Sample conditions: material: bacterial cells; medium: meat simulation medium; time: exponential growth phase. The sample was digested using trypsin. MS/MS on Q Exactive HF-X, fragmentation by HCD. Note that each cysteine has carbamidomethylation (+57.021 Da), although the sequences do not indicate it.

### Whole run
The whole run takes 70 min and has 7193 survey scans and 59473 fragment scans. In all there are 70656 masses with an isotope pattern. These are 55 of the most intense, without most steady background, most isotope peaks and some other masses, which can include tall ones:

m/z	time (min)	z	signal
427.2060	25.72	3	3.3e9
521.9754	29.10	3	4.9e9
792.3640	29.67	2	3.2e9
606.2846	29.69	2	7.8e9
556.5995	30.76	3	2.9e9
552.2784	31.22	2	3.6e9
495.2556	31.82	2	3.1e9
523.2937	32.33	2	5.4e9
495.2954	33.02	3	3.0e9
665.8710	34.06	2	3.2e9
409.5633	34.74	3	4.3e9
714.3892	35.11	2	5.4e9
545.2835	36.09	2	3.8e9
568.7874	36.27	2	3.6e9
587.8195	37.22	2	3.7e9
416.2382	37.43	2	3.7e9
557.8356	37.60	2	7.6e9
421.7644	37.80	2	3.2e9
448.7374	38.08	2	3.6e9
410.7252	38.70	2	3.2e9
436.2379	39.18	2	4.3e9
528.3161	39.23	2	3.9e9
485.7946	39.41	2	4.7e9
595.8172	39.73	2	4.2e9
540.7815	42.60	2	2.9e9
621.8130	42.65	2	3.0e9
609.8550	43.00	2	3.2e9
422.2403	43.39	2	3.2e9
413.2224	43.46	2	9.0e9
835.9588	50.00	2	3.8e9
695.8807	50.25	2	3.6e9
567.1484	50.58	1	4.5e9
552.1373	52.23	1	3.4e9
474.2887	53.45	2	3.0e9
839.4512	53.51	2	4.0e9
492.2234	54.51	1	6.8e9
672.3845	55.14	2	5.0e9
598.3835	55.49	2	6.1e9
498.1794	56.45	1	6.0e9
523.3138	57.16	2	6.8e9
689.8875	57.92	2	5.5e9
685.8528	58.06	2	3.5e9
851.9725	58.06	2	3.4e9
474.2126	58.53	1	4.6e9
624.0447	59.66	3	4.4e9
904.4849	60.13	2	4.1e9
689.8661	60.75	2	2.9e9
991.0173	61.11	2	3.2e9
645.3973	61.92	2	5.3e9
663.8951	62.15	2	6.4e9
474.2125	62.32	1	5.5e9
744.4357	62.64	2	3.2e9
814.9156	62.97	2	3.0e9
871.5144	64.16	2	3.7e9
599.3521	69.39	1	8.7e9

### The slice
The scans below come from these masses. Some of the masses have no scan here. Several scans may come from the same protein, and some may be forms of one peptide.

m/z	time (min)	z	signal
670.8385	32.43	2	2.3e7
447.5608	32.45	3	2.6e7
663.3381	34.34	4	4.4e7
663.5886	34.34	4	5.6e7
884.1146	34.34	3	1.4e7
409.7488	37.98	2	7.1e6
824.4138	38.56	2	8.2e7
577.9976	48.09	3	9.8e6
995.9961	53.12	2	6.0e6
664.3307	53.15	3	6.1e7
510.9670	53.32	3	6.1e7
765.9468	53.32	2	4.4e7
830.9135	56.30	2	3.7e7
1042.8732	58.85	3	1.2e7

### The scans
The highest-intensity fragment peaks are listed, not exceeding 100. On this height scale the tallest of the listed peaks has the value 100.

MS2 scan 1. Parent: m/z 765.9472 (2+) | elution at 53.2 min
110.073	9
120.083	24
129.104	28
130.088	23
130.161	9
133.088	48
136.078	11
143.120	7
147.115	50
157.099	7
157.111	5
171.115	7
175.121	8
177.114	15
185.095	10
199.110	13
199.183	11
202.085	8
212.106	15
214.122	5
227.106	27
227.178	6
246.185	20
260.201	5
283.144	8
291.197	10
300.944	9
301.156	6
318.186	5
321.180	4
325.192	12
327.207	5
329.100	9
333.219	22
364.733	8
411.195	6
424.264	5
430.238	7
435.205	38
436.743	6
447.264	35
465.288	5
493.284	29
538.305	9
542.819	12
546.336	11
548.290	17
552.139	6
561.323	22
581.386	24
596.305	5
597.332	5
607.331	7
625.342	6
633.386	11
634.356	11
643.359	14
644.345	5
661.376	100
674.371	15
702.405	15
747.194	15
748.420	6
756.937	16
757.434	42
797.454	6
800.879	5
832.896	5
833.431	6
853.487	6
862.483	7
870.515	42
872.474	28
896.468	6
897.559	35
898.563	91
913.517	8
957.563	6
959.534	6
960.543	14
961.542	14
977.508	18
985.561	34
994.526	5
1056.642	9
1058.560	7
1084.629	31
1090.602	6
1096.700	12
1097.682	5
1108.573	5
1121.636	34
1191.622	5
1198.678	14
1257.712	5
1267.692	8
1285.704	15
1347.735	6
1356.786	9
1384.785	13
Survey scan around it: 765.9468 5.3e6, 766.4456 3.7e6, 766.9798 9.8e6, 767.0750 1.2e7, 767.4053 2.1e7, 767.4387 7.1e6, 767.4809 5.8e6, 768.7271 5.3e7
Fragment ions:
y1-H2O 129.104
y1-NH3 130.088
imm. Y 136.078
y1 147.115
internal LI-CO 199.183
internal NS 202.085
internal PN 212.106
internal VN 214.122
internal LI 227.178
y2 246.185
internal VNS-H2O 283.144
internal VNS 301.156
internal IPN 325.192
internal NLV 327.207
y3 333.219
internal PNLV 424.264
y4-NH3 430.238
b3 435.205
b7^2 436.743
y4 447.264
b8^2 493.284
internal PNLVN 538.305
b9^2 542.819
y5 546.336
b4 548.290
internal PNLVNS 625.342
b11-H2O^2 634.356
b11^2 643.359
b5-NH3 644.345
b5 661.376
prec-H2O^2 756.937
prec-NH3^2 757.434
y8-NH3 853.487
y8 870.515
b7 872.474
a8 957.563
b8 985.561
a9 1056.642
b9 1084.629
b10 1198.678
a11 1257.712
b11-H2O 1267.692
b11 1285.704
a12 1356.786
b12 1384.785
Match: RYDLIPNLVNSVK, near certain
From: LemA family protein (MX635_05630, A0AAW8RE01)

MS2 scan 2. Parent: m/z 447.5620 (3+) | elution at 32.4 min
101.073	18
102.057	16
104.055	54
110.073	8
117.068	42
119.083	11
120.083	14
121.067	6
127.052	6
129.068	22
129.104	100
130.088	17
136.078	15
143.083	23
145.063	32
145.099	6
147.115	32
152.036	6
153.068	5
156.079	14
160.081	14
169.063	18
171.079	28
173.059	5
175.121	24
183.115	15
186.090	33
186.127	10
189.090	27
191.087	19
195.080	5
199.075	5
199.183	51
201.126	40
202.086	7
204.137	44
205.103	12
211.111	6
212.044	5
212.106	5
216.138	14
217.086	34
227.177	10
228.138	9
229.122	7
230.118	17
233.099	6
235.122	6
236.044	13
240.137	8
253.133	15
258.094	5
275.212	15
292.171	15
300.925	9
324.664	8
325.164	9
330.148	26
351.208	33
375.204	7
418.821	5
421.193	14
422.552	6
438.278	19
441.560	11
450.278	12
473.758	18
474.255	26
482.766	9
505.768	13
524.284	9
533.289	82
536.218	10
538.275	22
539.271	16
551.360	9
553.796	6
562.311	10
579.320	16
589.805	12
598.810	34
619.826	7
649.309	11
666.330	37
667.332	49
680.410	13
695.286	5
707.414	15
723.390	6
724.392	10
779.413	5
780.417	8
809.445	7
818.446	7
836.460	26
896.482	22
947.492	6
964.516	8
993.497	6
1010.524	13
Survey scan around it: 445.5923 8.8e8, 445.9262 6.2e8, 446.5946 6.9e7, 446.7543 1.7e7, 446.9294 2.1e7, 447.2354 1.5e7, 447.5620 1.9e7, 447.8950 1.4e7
Fragment ions:
imm. Q 101.073
imm. E 102.057
imm. M 104.055
a2 117.068
imm. F 120.083
b2-H2O 127.052
y1-H2O 129.104
y1-NH3 130.088
b2 145.063
y1 147.115
y2-H2O 186.127
y2 204.137
b3-H2O 258.094
y3 351.208
prec-H2O^3 441.560
y4 450.278
y8-H2O^2 473.758
y8-NH3^2 474.255
y8^2 482.766
y9-H2O^2 524.284
y9^2 533.289
y5 579.320
y10-H2O^2 589.805
y10^2 598.810
y6 707.414
y7-H2O 818.446
y7 836.460
y8-NH3 947.492
y8 964.516
Match: GSMTQEKEVFGK, near certain
From: LemA family protein (MX635_05630, A0AAW8RE01)
Looks chimeric with: TDLNSEEIYKK, 3+, precursor 447.24. Ions: b2 217.086, y2 275.212, y3 438.278, y4 551.360, y5 680.410, y7 896.482, y8 1010.524

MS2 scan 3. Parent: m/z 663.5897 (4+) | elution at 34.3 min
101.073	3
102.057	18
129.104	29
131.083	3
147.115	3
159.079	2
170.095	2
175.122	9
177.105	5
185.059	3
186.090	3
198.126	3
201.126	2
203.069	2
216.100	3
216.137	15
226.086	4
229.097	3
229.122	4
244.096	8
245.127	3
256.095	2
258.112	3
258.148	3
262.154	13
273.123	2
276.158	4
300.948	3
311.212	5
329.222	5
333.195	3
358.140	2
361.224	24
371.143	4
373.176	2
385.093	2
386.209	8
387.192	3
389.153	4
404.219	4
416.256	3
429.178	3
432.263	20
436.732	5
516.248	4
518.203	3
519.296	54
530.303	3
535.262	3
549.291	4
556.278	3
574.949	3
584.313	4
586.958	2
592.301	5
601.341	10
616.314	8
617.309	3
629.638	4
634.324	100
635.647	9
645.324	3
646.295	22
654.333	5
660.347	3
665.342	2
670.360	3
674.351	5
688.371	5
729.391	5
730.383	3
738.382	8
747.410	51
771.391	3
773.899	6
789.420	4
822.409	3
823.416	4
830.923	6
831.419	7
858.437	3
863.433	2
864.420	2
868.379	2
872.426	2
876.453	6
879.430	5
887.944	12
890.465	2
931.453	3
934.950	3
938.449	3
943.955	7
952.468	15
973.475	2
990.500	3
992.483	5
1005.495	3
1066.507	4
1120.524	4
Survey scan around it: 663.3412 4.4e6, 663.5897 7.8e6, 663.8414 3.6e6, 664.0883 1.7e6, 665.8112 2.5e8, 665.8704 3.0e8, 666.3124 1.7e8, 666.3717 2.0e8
Fragment ions:
imm. Q 101.073
imm. E 102.057
internal AS-CO 131.083
internal AS 159.079
y1 175.122
internal DS-H2O 185.059
internal NA 186.090
b2-H2O 198.126
internal LS 201.126
internal DS 203.069
internal NE-CO 216.100
b2 216.137
internal NE-H2O 226.086
internal NN 229.097
internal LD 229.122
internal NE 244.096
y2-NH3 245.127
internal SAV 258.148
y2 262.154
internal SNA 273.123
b3-H2O 311.212
b3 329.222
internal NNE 358.140
y3 361.224
internal DSAV 373.176
b8-H2O^2 386.209
internal LDSA 387.192
b4 416.256
internal ANNE 429.178
y4 432.263
b9-H2O^2 436.732
y5 519.296
b5 530.303
b6-NH3 584.313
b17^3 592.301
b6 601.341
y6-H2O 616.314
y6 634.324
b13-H2O^2 665.342
b7-H2O 670.360
b13^2 674.351
b7 688.371
y7-H2O 729.391
y7-NH3 730.383
b14^2 738.382
y7 747.410
b15^2 773.899
b8 789.420
b16-NH3^2 822.409
y15^2 823.416
b16^2 830.923
b16^2 13C 831.419
y8-H2O 858.437
y16-NH3^2 872.426
y8 876.453
b17-NH3^2 879.430
b17^2 887.944
b9 890.465
y17^2 931.453
b18-NH3^2 943.955
b18^2 952.468
y9-NH3 973.475
y9 990.500
b10 1005.495
b11 1120.524
Match: SKLSNASTTDDKVQANNELDSAVSR isolated at M+1, near certain
From: LemA family protein (MX635_05630, A0AAW8RE01)

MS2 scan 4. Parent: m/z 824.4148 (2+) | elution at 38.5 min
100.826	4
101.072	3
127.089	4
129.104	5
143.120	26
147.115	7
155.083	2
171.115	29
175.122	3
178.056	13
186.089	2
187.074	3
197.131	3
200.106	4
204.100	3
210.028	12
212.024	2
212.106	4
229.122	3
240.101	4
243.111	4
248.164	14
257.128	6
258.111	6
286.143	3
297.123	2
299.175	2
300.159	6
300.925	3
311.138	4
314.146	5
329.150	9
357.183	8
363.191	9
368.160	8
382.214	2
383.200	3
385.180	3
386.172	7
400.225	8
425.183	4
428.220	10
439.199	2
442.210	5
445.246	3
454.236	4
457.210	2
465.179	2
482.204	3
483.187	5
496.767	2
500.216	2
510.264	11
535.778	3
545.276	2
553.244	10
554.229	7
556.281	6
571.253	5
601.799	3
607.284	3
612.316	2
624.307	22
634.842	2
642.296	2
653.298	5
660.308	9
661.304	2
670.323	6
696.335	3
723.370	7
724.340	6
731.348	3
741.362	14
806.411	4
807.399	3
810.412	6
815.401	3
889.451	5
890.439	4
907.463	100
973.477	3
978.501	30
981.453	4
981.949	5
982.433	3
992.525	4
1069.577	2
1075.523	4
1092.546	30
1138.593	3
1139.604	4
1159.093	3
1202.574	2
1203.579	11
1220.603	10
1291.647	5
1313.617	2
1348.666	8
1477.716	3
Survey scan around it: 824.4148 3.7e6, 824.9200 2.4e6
Fragment ions:
imm. Q 101.072
y1-H2O 129.104
a2 143.120
y1 147.115
b2 171.115
internal NA 186.089
internal EG 187.074
internal AQ 200.106
internal VE 229.122
internal EGA-H2O 240.101
internal QN 243.111
y2 248.164
internal GAQ 257.128
internal EGA 258.111
internal VEG 286.143
b3 300.159
b4 357.183
y3 363.191
internal EGAQ 386.172
a5 400.225
b5 428.220
y8^2 454.236
y4 510.264
internal PSVNF 545.276
b6 556.281
y11-H2O^2 601.799
y5-NH3 607.284
y5 624.307
b7-NH3 653.298
internal PSVNFD 660.308
b7 670.323
y6 723.370
b8-NH3 724.340
b8 741.362
y7 810.412
prec-H2O^2 815.401
y8-H2O 889.451
y8-NH3 890.439
y8 907.463
y9 978.501
y10-NH3 1075.523
y10 1092.546
y11-NH3 1203.579
y11 1220.603
y12 1291.647
y13 1348.666
y14 1477.716
Match: AVEGAQNAPSVNFDTK, near certain
From: LemA family protein (MX635_05630, A0AAW8RE01)

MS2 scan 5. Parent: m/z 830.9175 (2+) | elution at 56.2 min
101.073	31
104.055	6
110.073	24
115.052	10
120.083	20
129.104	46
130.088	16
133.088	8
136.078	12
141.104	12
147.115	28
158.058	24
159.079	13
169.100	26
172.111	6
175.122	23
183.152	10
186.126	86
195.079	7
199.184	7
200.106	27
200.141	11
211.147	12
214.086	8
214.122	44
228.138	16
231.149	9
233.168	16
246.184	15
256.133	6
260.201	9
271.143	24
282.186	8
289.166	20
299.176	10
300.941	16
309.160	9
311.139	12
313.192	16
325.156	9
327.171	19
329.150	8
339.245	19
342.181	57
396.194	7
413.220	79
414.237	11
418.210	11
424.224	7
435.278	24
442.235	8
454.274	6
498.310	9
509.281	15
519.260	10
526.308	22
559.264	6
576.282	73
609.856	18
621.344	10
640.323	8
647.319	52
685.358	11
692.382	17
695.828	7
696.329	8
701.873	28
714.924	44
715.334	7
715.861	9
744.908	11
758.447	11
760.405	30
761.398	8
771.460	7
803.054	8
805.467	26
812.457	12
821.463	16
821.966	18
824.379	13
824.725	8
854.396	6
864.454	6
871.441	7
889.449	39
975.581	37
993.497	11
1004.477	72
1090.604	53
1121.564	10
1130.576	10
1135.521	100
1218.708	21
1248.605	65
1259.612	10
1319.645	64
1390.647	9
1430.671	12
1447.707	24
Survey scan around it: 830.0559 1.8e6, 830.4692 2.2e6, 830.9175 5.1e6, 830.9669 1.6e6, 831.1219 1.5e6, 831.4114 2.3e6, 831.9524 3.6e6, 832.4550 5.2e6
Fragment ions:
imm. Q 101.073
imm. M 104.055
internal GT 159.079
internal QA-CO 172.111
y1 175.122
a2 186.126
internal QA 200.106
internal VQ-CO 200.141
b2 214.122
internal VQ 228.138
y2 289.166
internal VQA 299.176
internal QAL 313.192
b3-NH3 325.156
b3 342.181
b4-NH3 396.194
b4 413.220
y3 418.210
a5 498.310
b5-NH3 509.281
y4 519.260
b5 526.308
y5 576.282
b6-NH3 640.323
y6 647.319
y7 760.405
y8-H2O 871.441
y8 889.449
y9 1004.477
y10 1135.521
y11 1248.605
y12 1319.645
y13-NH3 1430.671
y13 1447.707
Match: NVQALMDELAGTENR, near certain
From: LemA family protein (MX635_05630, A0AAW8RE01)
Looks chimeric with: GSSPLKDGILAADFLR, 2+, precursor 830.47. Ions: b4 329.150, y3 435.278, b5 442.235, y5 621.344, b7 685.358, y6 692.382, y7 805.467, y9 975.581, y10 1090.604, y11 1218.708

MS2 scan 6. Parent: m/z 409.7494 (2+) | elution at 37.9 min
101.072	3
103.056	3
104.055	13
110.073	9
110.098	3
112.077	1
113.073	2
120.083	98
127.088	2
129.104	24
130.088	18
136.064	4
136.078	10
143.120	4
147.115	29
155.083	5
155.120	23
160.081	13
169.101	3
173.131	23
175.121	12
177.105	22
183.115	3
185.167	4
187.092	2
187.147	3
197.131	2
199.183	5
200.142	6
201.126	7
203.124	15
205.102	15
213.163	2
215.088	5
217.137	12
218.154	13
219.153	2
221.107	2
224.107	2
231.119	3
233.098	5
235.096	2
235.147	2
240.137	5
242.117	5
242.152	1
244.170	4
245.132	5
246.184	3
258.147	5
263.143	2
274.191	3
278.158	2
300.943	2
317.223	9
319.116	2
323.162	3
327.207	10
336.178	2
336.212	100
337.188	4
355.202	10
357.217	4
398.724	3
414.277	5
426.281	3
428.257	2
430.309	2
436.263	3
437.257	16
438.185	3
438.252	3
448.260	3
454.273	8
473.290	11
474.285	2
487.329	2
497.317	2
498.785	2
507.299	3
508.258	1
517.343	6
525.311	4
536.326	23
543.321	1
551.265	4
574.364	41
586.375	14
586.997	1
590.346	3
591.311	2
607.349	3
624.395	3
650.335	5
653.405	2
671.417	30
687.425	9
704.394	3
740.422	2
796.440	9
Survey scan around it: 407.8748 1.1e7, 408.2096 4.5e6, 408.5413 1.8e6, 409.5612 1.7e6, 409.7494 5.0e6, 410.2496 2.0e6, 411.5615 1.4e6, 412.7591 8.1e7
Fragment ions:
imm. F 120.083
internal PG-CO 127.088
y1-H2O 129.104
y1-NH3 130.088
y1 147.115
internal PG 155.083
internal IV-CO 185.167
y2-H2O 200.142
y2-NH3 201.126
internal IV 213.163
a2 217.137
y2 218.154
internal PGS-H2O 224.107
internal GSI-H2O 240.137
internal PGS 242.117
b2 245.132
internal GSI 258.147
y3 317.223
y7-H2O^2 327.207
y7^2 336.212
internal PGSI 355.202
internal GSIV 357.217
y4 430.309
internal PGSIV 454.273
y5 517.343
internal PGSIVA 525.311
y6 574.364
y7-H2O 653.405
y7 671.417
Match: FPGSIVAK, near certain
From: LemA family protein (MX635_05630, A0AAW8RE01)

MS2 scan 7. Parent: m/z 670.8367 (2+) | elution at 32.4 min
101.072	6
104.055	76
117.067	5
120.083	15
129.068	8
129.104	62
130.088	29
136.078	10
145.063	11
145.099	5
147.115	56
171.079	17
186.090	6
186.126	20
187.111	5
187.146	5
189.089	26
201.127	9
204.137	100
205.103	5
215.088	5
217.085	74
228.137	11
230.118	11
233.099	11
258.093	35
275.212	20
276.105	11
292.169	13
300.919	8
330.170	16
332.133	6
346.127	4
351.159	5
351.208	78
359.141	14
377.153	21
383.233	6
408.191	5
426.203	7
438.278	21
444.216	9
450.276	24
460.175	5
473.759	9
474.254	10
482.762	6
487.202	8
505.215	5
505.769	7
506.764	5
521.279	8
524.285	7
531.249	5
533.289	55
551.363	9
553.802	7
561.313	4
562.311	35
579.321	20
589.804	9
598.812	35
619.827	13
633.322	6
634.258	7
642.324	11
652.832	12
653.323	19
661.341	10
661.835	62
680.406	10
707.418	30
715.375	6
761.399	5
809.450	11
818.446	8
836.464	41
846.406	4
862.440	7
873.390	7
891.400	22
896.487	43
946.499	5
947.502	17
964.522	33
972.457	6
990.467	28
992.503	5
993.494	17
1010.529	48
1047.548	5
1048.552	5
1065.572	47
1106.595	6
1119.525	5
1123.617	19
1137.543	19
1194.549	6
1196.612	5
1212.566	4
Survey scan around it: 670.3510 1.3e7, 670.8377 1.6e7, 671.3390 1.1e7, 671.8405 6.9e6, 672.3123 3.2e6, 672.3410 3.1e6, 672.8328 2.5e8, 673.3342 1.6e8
Same neutral mass as scan 2, at another charge and at about the same time. Recurring here: scan 2's y4, y5, y6, y7, y8, y8^2, y9^2 and y10^2.
Fragment ions:
imm. Q 101.072
imm. M 104.055
a2 117.067
imm. F 120.083
y1-H2O 129.104
y1-NH3 130.088
b2 145.063
y1 147.115
y2-H2O 186.126
y2-NH3 187.111
y2 204.137
internal MT-CO 205.103
internal MT-H2O 215.088
internal TQ 230.118
internal MT 233.099
b3-H2O 258.093
b3 276.105
y3 351.208
b4-H2O 359.141
b4 377.153
y4 450.276
y8-H2O^2 473.759
y8-NH3^2 474.254
y8^2 482.762
b5-H2O 487.202
b5 505.215
y9-H2O^2 524.285
y9^2 533.289
y5-H2O 561.313
y5 579.321
y10-H2O^2 589.804
y10^2 598.812
y11-H2O^2 633.322
b6 634.258
y11^2 642.324
prec-H2O^2 661.835
y6 707.418
y7-H2O 818.446
y7 836.464
b8-H2O 873.390
b8 891.400
y8-NH3 947.502
y8 964.522
b9-H2O 972.457
b9 990.467
y9-NH3 1048.552
y9 1065.572
b10-H2O 1119.525
b10 1137.543
y10 1196.612
Match: GSMTQEKEVFGK, near certain
From: LemA family protein (MX635_05630, A0AAW8RE01)
Looks chimeric with: TDLNSEEIYKK, 2+, precursor 670.35. Ions: b2 217.085, y2 275.212, b3 330.170, y3 438.278, b4 444.216, b5 531.249, y4 551.363, y5 680.406, y6 809.450, y7 896.487, y8 1010.529, y9 1123.617

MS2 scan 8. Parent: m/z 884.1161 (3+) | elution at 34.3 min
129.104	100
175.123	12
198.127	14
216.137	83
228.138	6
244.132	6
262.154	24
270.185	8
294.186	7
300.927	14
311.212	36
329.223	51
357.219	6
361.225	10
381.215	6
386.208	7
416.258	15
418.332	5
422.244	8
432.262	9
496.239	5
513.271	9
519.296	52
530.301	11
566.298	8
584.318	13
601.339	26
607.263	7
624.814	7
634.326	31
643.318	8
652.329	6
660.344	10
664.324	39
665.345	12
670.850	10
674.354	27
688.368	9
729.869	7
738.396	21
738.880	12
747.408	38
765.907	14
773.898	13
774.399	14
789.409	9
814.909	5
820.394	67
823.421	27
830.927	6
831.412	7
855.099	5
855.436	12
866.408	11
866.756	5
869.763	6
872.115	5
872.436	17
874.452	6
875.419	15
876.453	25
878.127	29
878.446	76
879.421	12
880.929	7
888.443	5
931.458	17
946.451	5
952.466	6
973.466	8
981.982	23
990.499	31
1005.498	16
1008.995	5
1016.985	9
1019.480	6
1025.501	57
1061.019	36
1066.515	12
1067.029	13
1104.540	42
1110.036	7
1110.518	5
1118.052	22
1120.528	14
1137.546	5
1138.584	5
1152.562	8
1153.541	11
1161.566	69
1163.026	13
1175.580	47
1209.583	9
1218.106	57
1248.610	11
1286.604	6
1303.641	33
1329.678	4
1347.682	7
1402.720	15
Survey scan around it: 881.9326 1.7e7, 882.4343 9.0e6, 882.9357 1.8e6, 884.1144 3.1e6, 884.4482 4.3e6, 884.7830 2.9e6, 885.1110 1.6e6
Fragment ions:
y1 175.123
b2-H2O 198.127
b2 216.137
internal VQ 228.138
internal DK 244.132
y2 262.154
b3-H2O 311.212
b3 329.223
y3 361.225
b8-H2O^2 386.208
b4 416.258
y4 432.262
b5-NH3 513.271
y5 519.296
b5 530.301
b6-NH3 584.318
b6 601.339
b12^2 624.814
y6 634.326
y12-H2O^2 643.318
y12^2 652.329
b13-H2O^2 665.345
b13^2 674.354
b7 688.368
b14-NH3^2 729.869
y7 747.408
y14^2 765.907
b15^2 773.898
b15^2 13C 774.399
y15-NH3^2 814.909
y15^2 823.421
b16^2 830.927
y24^3 855.099
y24^3 13C 855.436
y8 876.453
prec-NH3^3 878.446
b17-NH3^2 879.421
y16^2 880.929
y17^2 931.458
b18^2 952.466
y9-NH3 973.466
y18^2 981.982
y9 990.499
b10 1005.498
y19-NH3^2 1016.985
y19^2 1025.501
y20^2 1061.019
b20^2 1066.515
y10 1104.540
b21^2 1110.036
y21^2 1118.052
b11 1120.528
y22-H2O^2 1152.562
y22^2 1161.566
y11 1175.580
y23-NH3^2 1209.583
y23^2 1218.106
b12 1248.610
y12-NH3 1286.604
y12 1303.641
b13-H2O 1329.678
b13 1347.682
y13 1402.720
Match: SKLSNASTTDDKVQANNELDSAVSR, near certain
From: LemA family protein (MX635_05630, A0AAW8RE01)

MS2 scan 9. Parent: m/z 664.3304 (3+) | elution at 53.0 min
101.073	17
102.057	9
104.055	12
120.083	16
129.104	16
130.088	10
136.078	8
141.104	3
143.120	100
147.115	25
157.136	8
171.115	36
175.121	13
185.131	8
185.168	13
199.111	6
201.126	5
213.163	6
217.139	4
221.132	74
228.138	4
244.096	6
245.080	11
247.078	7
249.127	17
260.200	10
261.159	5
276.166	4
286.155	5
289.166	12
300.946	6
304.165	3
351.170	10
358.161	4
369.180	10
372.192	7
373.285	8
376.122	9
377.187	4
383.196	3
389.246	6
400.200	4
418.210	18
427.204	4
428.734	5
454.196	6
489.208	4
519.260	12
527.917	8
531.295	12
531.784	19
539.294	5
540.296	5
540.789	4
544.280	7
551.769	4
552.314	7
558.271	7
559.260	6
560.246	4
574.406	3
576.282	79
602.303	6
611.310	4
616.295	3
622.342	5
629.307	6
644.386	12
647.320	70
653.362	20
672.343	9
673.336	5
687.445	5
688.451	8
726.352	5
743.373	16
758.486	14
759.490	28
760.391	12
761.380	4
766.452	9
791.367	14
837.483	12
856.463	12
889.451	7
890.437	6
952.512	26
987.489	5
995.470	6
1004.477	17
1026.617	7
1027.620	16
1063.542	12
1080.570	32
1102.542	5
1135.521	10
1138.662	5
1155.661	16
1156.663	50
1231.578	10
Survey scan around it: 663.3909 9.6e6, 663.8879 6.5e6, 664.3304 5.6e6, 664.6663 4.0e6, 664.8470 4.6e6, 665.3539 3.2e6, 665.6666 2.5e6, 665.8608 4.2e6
Against scan 5, the neutral mass is about 330.15 Da heavier. Recurring here: that scan's y2, y3, y4, y5, y6, y8, y9 and y10. Shifted by that mass: that scan's b2 to 544.280 (b5 here), b3 to 672.343 (b6 here), b4 to 743.373 (b7 here), b5 to 856.463 (b8 here).
Fragment ions:
imm. Q 101.073
imm. E 102.057
imm. M 104.055
y1 175.121
y2 289.166
b7^2 372.192
internal MDE 376.122
y3-H2O 400.200
y3 418.210
b4-H2O 427.204
b8^2 428.734
internal LMDE 489.208
y4 519.260
b5 544.280
b10^2 551.769
y5-H2O 558.271
y10-H2O^2 559.260
y5 576.282
b11^2 616.295
y6-H2O 629.307
y6 647.320
b6 672.343
b7-NH3 726.352
b7 743.373
b8 856.463
y8 889.451
y9 1004.477
b10 1102.542
y10 1135.521
b11 1231.578
Match: SDKNVQALMDELAGTENR, near certain
From: LemA family protein (MX635_05630, A0AAW8RE01)

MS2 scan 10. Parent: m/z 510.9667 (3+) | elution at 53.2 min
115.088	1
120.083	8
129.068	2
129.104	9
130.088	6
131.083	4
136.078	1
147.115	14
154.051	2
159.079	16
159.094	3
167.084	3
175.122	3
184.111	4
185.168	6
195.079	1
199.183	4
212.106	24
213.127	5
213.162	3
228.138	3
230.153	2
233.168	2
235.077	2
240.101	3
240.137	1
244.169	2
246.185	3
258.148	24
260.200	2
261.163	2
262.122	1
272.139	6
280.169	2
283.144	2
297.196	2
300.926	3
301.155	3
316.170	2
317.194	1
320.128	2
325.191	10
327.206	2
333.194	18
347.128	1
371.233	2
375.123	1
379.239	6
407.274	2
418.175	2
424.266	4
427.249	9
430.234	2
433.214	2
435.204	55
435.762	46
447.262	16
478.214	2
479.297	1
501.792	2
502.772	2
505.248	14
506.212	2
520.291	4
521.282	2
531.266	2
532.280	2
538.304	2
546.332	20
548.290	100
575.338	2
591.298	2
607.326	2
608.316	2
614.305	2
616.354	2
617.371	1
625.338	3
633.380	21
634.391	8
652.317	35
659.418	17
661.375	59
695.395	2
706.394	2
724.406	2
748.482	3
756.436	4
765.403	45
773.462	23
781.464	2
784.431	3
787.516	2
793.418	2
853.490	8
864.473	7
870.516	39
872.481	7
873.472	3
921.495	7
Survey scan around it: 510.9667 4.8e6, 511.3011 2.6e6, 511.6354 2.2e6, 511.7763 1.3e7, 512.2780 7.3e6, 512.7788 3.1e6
The same neutral mass as scan 1, at another charge and at about the same time. The peaks in common include scan 1's b4, b5, b7, y1, y2, y4, y5 and y8.
Fragment ions:
y1-H2O 129.104
y1-NH3 130.088
imm. Y 136.078
y1 147.115
internal PN-CO 184.111
internal LV-CO 185.168
internal PN 212.106
internal LV 213.162
internal NL 228.138
y2 246.185
internal VNS-H2O 283.144
internal VNS 301.155
internal IPN 325.191
internal NLV 327.206
b3-NH3 418.175
y8-NH3^2 427.249
y4-NH3 430.234
b3 435.204
y8^2 435.762
y4 447.262
b4-NH3 531.266
internal PNLVN 538.304
y5 546.332
b4 548.290
internal PNLVNS 625.338
a5 633.380
y6 659.418
b5 661.375
y7-NH3 756.436
y7 773.462
y8-NH3 853.490
y8 870.516
b7 872.481
Match: RYDLIPNLVNSVK, near certain
From: LemA family protein (MX635_05630, A0AAW8RE01)
Looks chimeric with: TGVLFGDWK, 2+, precursor 511.78. Ions: b2 159.079, b3 258.148, y2 333.194, b4 371.233, y4 505.248, y5 652.317, y6 765.403, y7 864.473, y8 921.495

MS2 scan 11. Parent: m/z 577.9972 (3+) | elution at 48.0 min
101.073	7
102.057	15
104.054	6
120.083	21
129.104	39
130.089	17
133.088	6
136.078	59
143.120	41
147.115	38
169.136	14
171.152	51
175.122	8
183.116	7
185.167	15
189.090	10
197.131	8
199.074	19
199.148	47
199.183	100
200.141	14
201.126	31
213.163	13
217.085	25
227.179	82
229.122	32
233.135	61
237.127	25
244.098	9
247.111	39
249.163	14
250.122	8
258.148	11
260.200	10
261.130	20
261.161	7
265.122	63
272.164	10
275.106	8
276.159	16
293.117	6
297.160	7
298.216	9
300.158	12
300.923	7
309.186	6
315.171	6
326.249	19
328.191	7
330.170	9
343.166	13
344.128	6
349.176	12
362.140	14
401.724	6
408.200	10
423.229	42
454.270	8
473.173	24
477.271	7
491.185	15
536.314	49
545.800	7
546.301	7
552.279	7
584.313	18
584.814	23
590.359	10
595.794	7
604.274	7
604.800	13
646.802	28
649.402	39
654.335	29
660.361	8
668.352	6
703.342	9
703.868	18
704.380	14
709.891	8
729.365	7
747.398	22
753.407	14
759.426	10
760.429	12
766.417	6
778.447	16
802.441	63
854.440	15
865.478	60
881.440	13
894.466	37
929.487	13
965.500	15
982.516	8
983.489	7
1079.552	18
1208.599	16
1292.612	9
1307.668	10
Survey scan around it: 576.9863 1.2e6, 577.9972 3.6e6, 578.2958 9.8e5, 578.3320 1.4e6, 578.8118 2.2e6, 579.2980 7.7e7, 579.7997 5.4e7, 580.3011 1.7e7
Fragment ions:
imm. E 102.057
y1-H2O 129.104
y1-NH3 130.089
imm. Y 136.078
y1 147.115
a2 199.183
b2 227.179
internal VVV 298.216
b3 326.249
internal VVE 328.191
internal VEN 343.166
y3 349.176
y7^2 401.724
internal PDLK 454.270
y4 477.271
y5 590.359
y10-H2O^2 595.794
y10^2 604.800
y11^2 654.335
y12^2 703.868
y13^2 753.407
y7 802.441
y8 965.500
y9 1079.552
y10 1208.599
y11 1307.668
Match: LLVVVENYPDLKSDK, near certain
From: LemA family protein (MX635_05630, A0AAW8RE01)

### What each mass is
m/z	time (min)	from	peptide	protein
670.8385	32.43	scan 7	GSMTQEKEVFGK	LemA family protein (A0AAW8RE01)
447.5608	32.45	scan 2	GSMTQEKEVFGK	LemA family protein (A0AAW8RE01)
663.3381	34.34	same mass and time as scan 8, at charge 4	SKLSNASTTDDKVQANNELDSAVSR	LemA family protein (A0AAW8RE01)
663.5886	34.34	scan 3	SKLSNASTTDDKVQANNELDSAVSR isolated at M+1	LemA family protein (A0AAW8RE01)
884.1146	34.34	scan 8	SKLSNASTTDDKVQANNELDSAVSR	LemA family protein (A0AAW8RE01)
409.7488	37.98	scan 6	FPGSIVAK	LemA family protein (A0AAW8RE01)
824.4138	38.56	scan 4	AVEGAQNAPSVNFDTK	LemA family protein (A0AAW8RE01)
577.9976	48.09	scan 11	LLVVVENYPDLKSDK	LemA family protein (A0AAW8RE01)
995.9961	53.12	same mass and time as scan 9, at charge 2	SDKNVQALMDELAGTENR	LemA family protein (A0AAW8RE01)
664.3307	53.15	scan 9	SDKNVQALMDELAGTENR	LemA family protein (A0AAW8RE01)
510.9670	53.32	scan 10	RYDLIPNLVNSVK	LemA family protein (A0AAW8RE01)
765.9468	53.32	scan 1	RYDLIPNLVNSVK	LemA family protein (A0AAW8RE01)
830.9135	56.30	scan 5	NVQALMDELAGTENR	LemA family protein (A0AAW8RE01)
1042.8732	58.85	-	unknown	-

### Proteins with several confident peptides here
- Scans 1, 2, 3, 4, 5, 6, 7, 8, 9, 10 and 11: 8 peptides of LemA family protein (MX635_05630, A0AAW8RE01). These scans cover residues 50-74, 80-134, 156-163 and 175-190 of its 190 residues.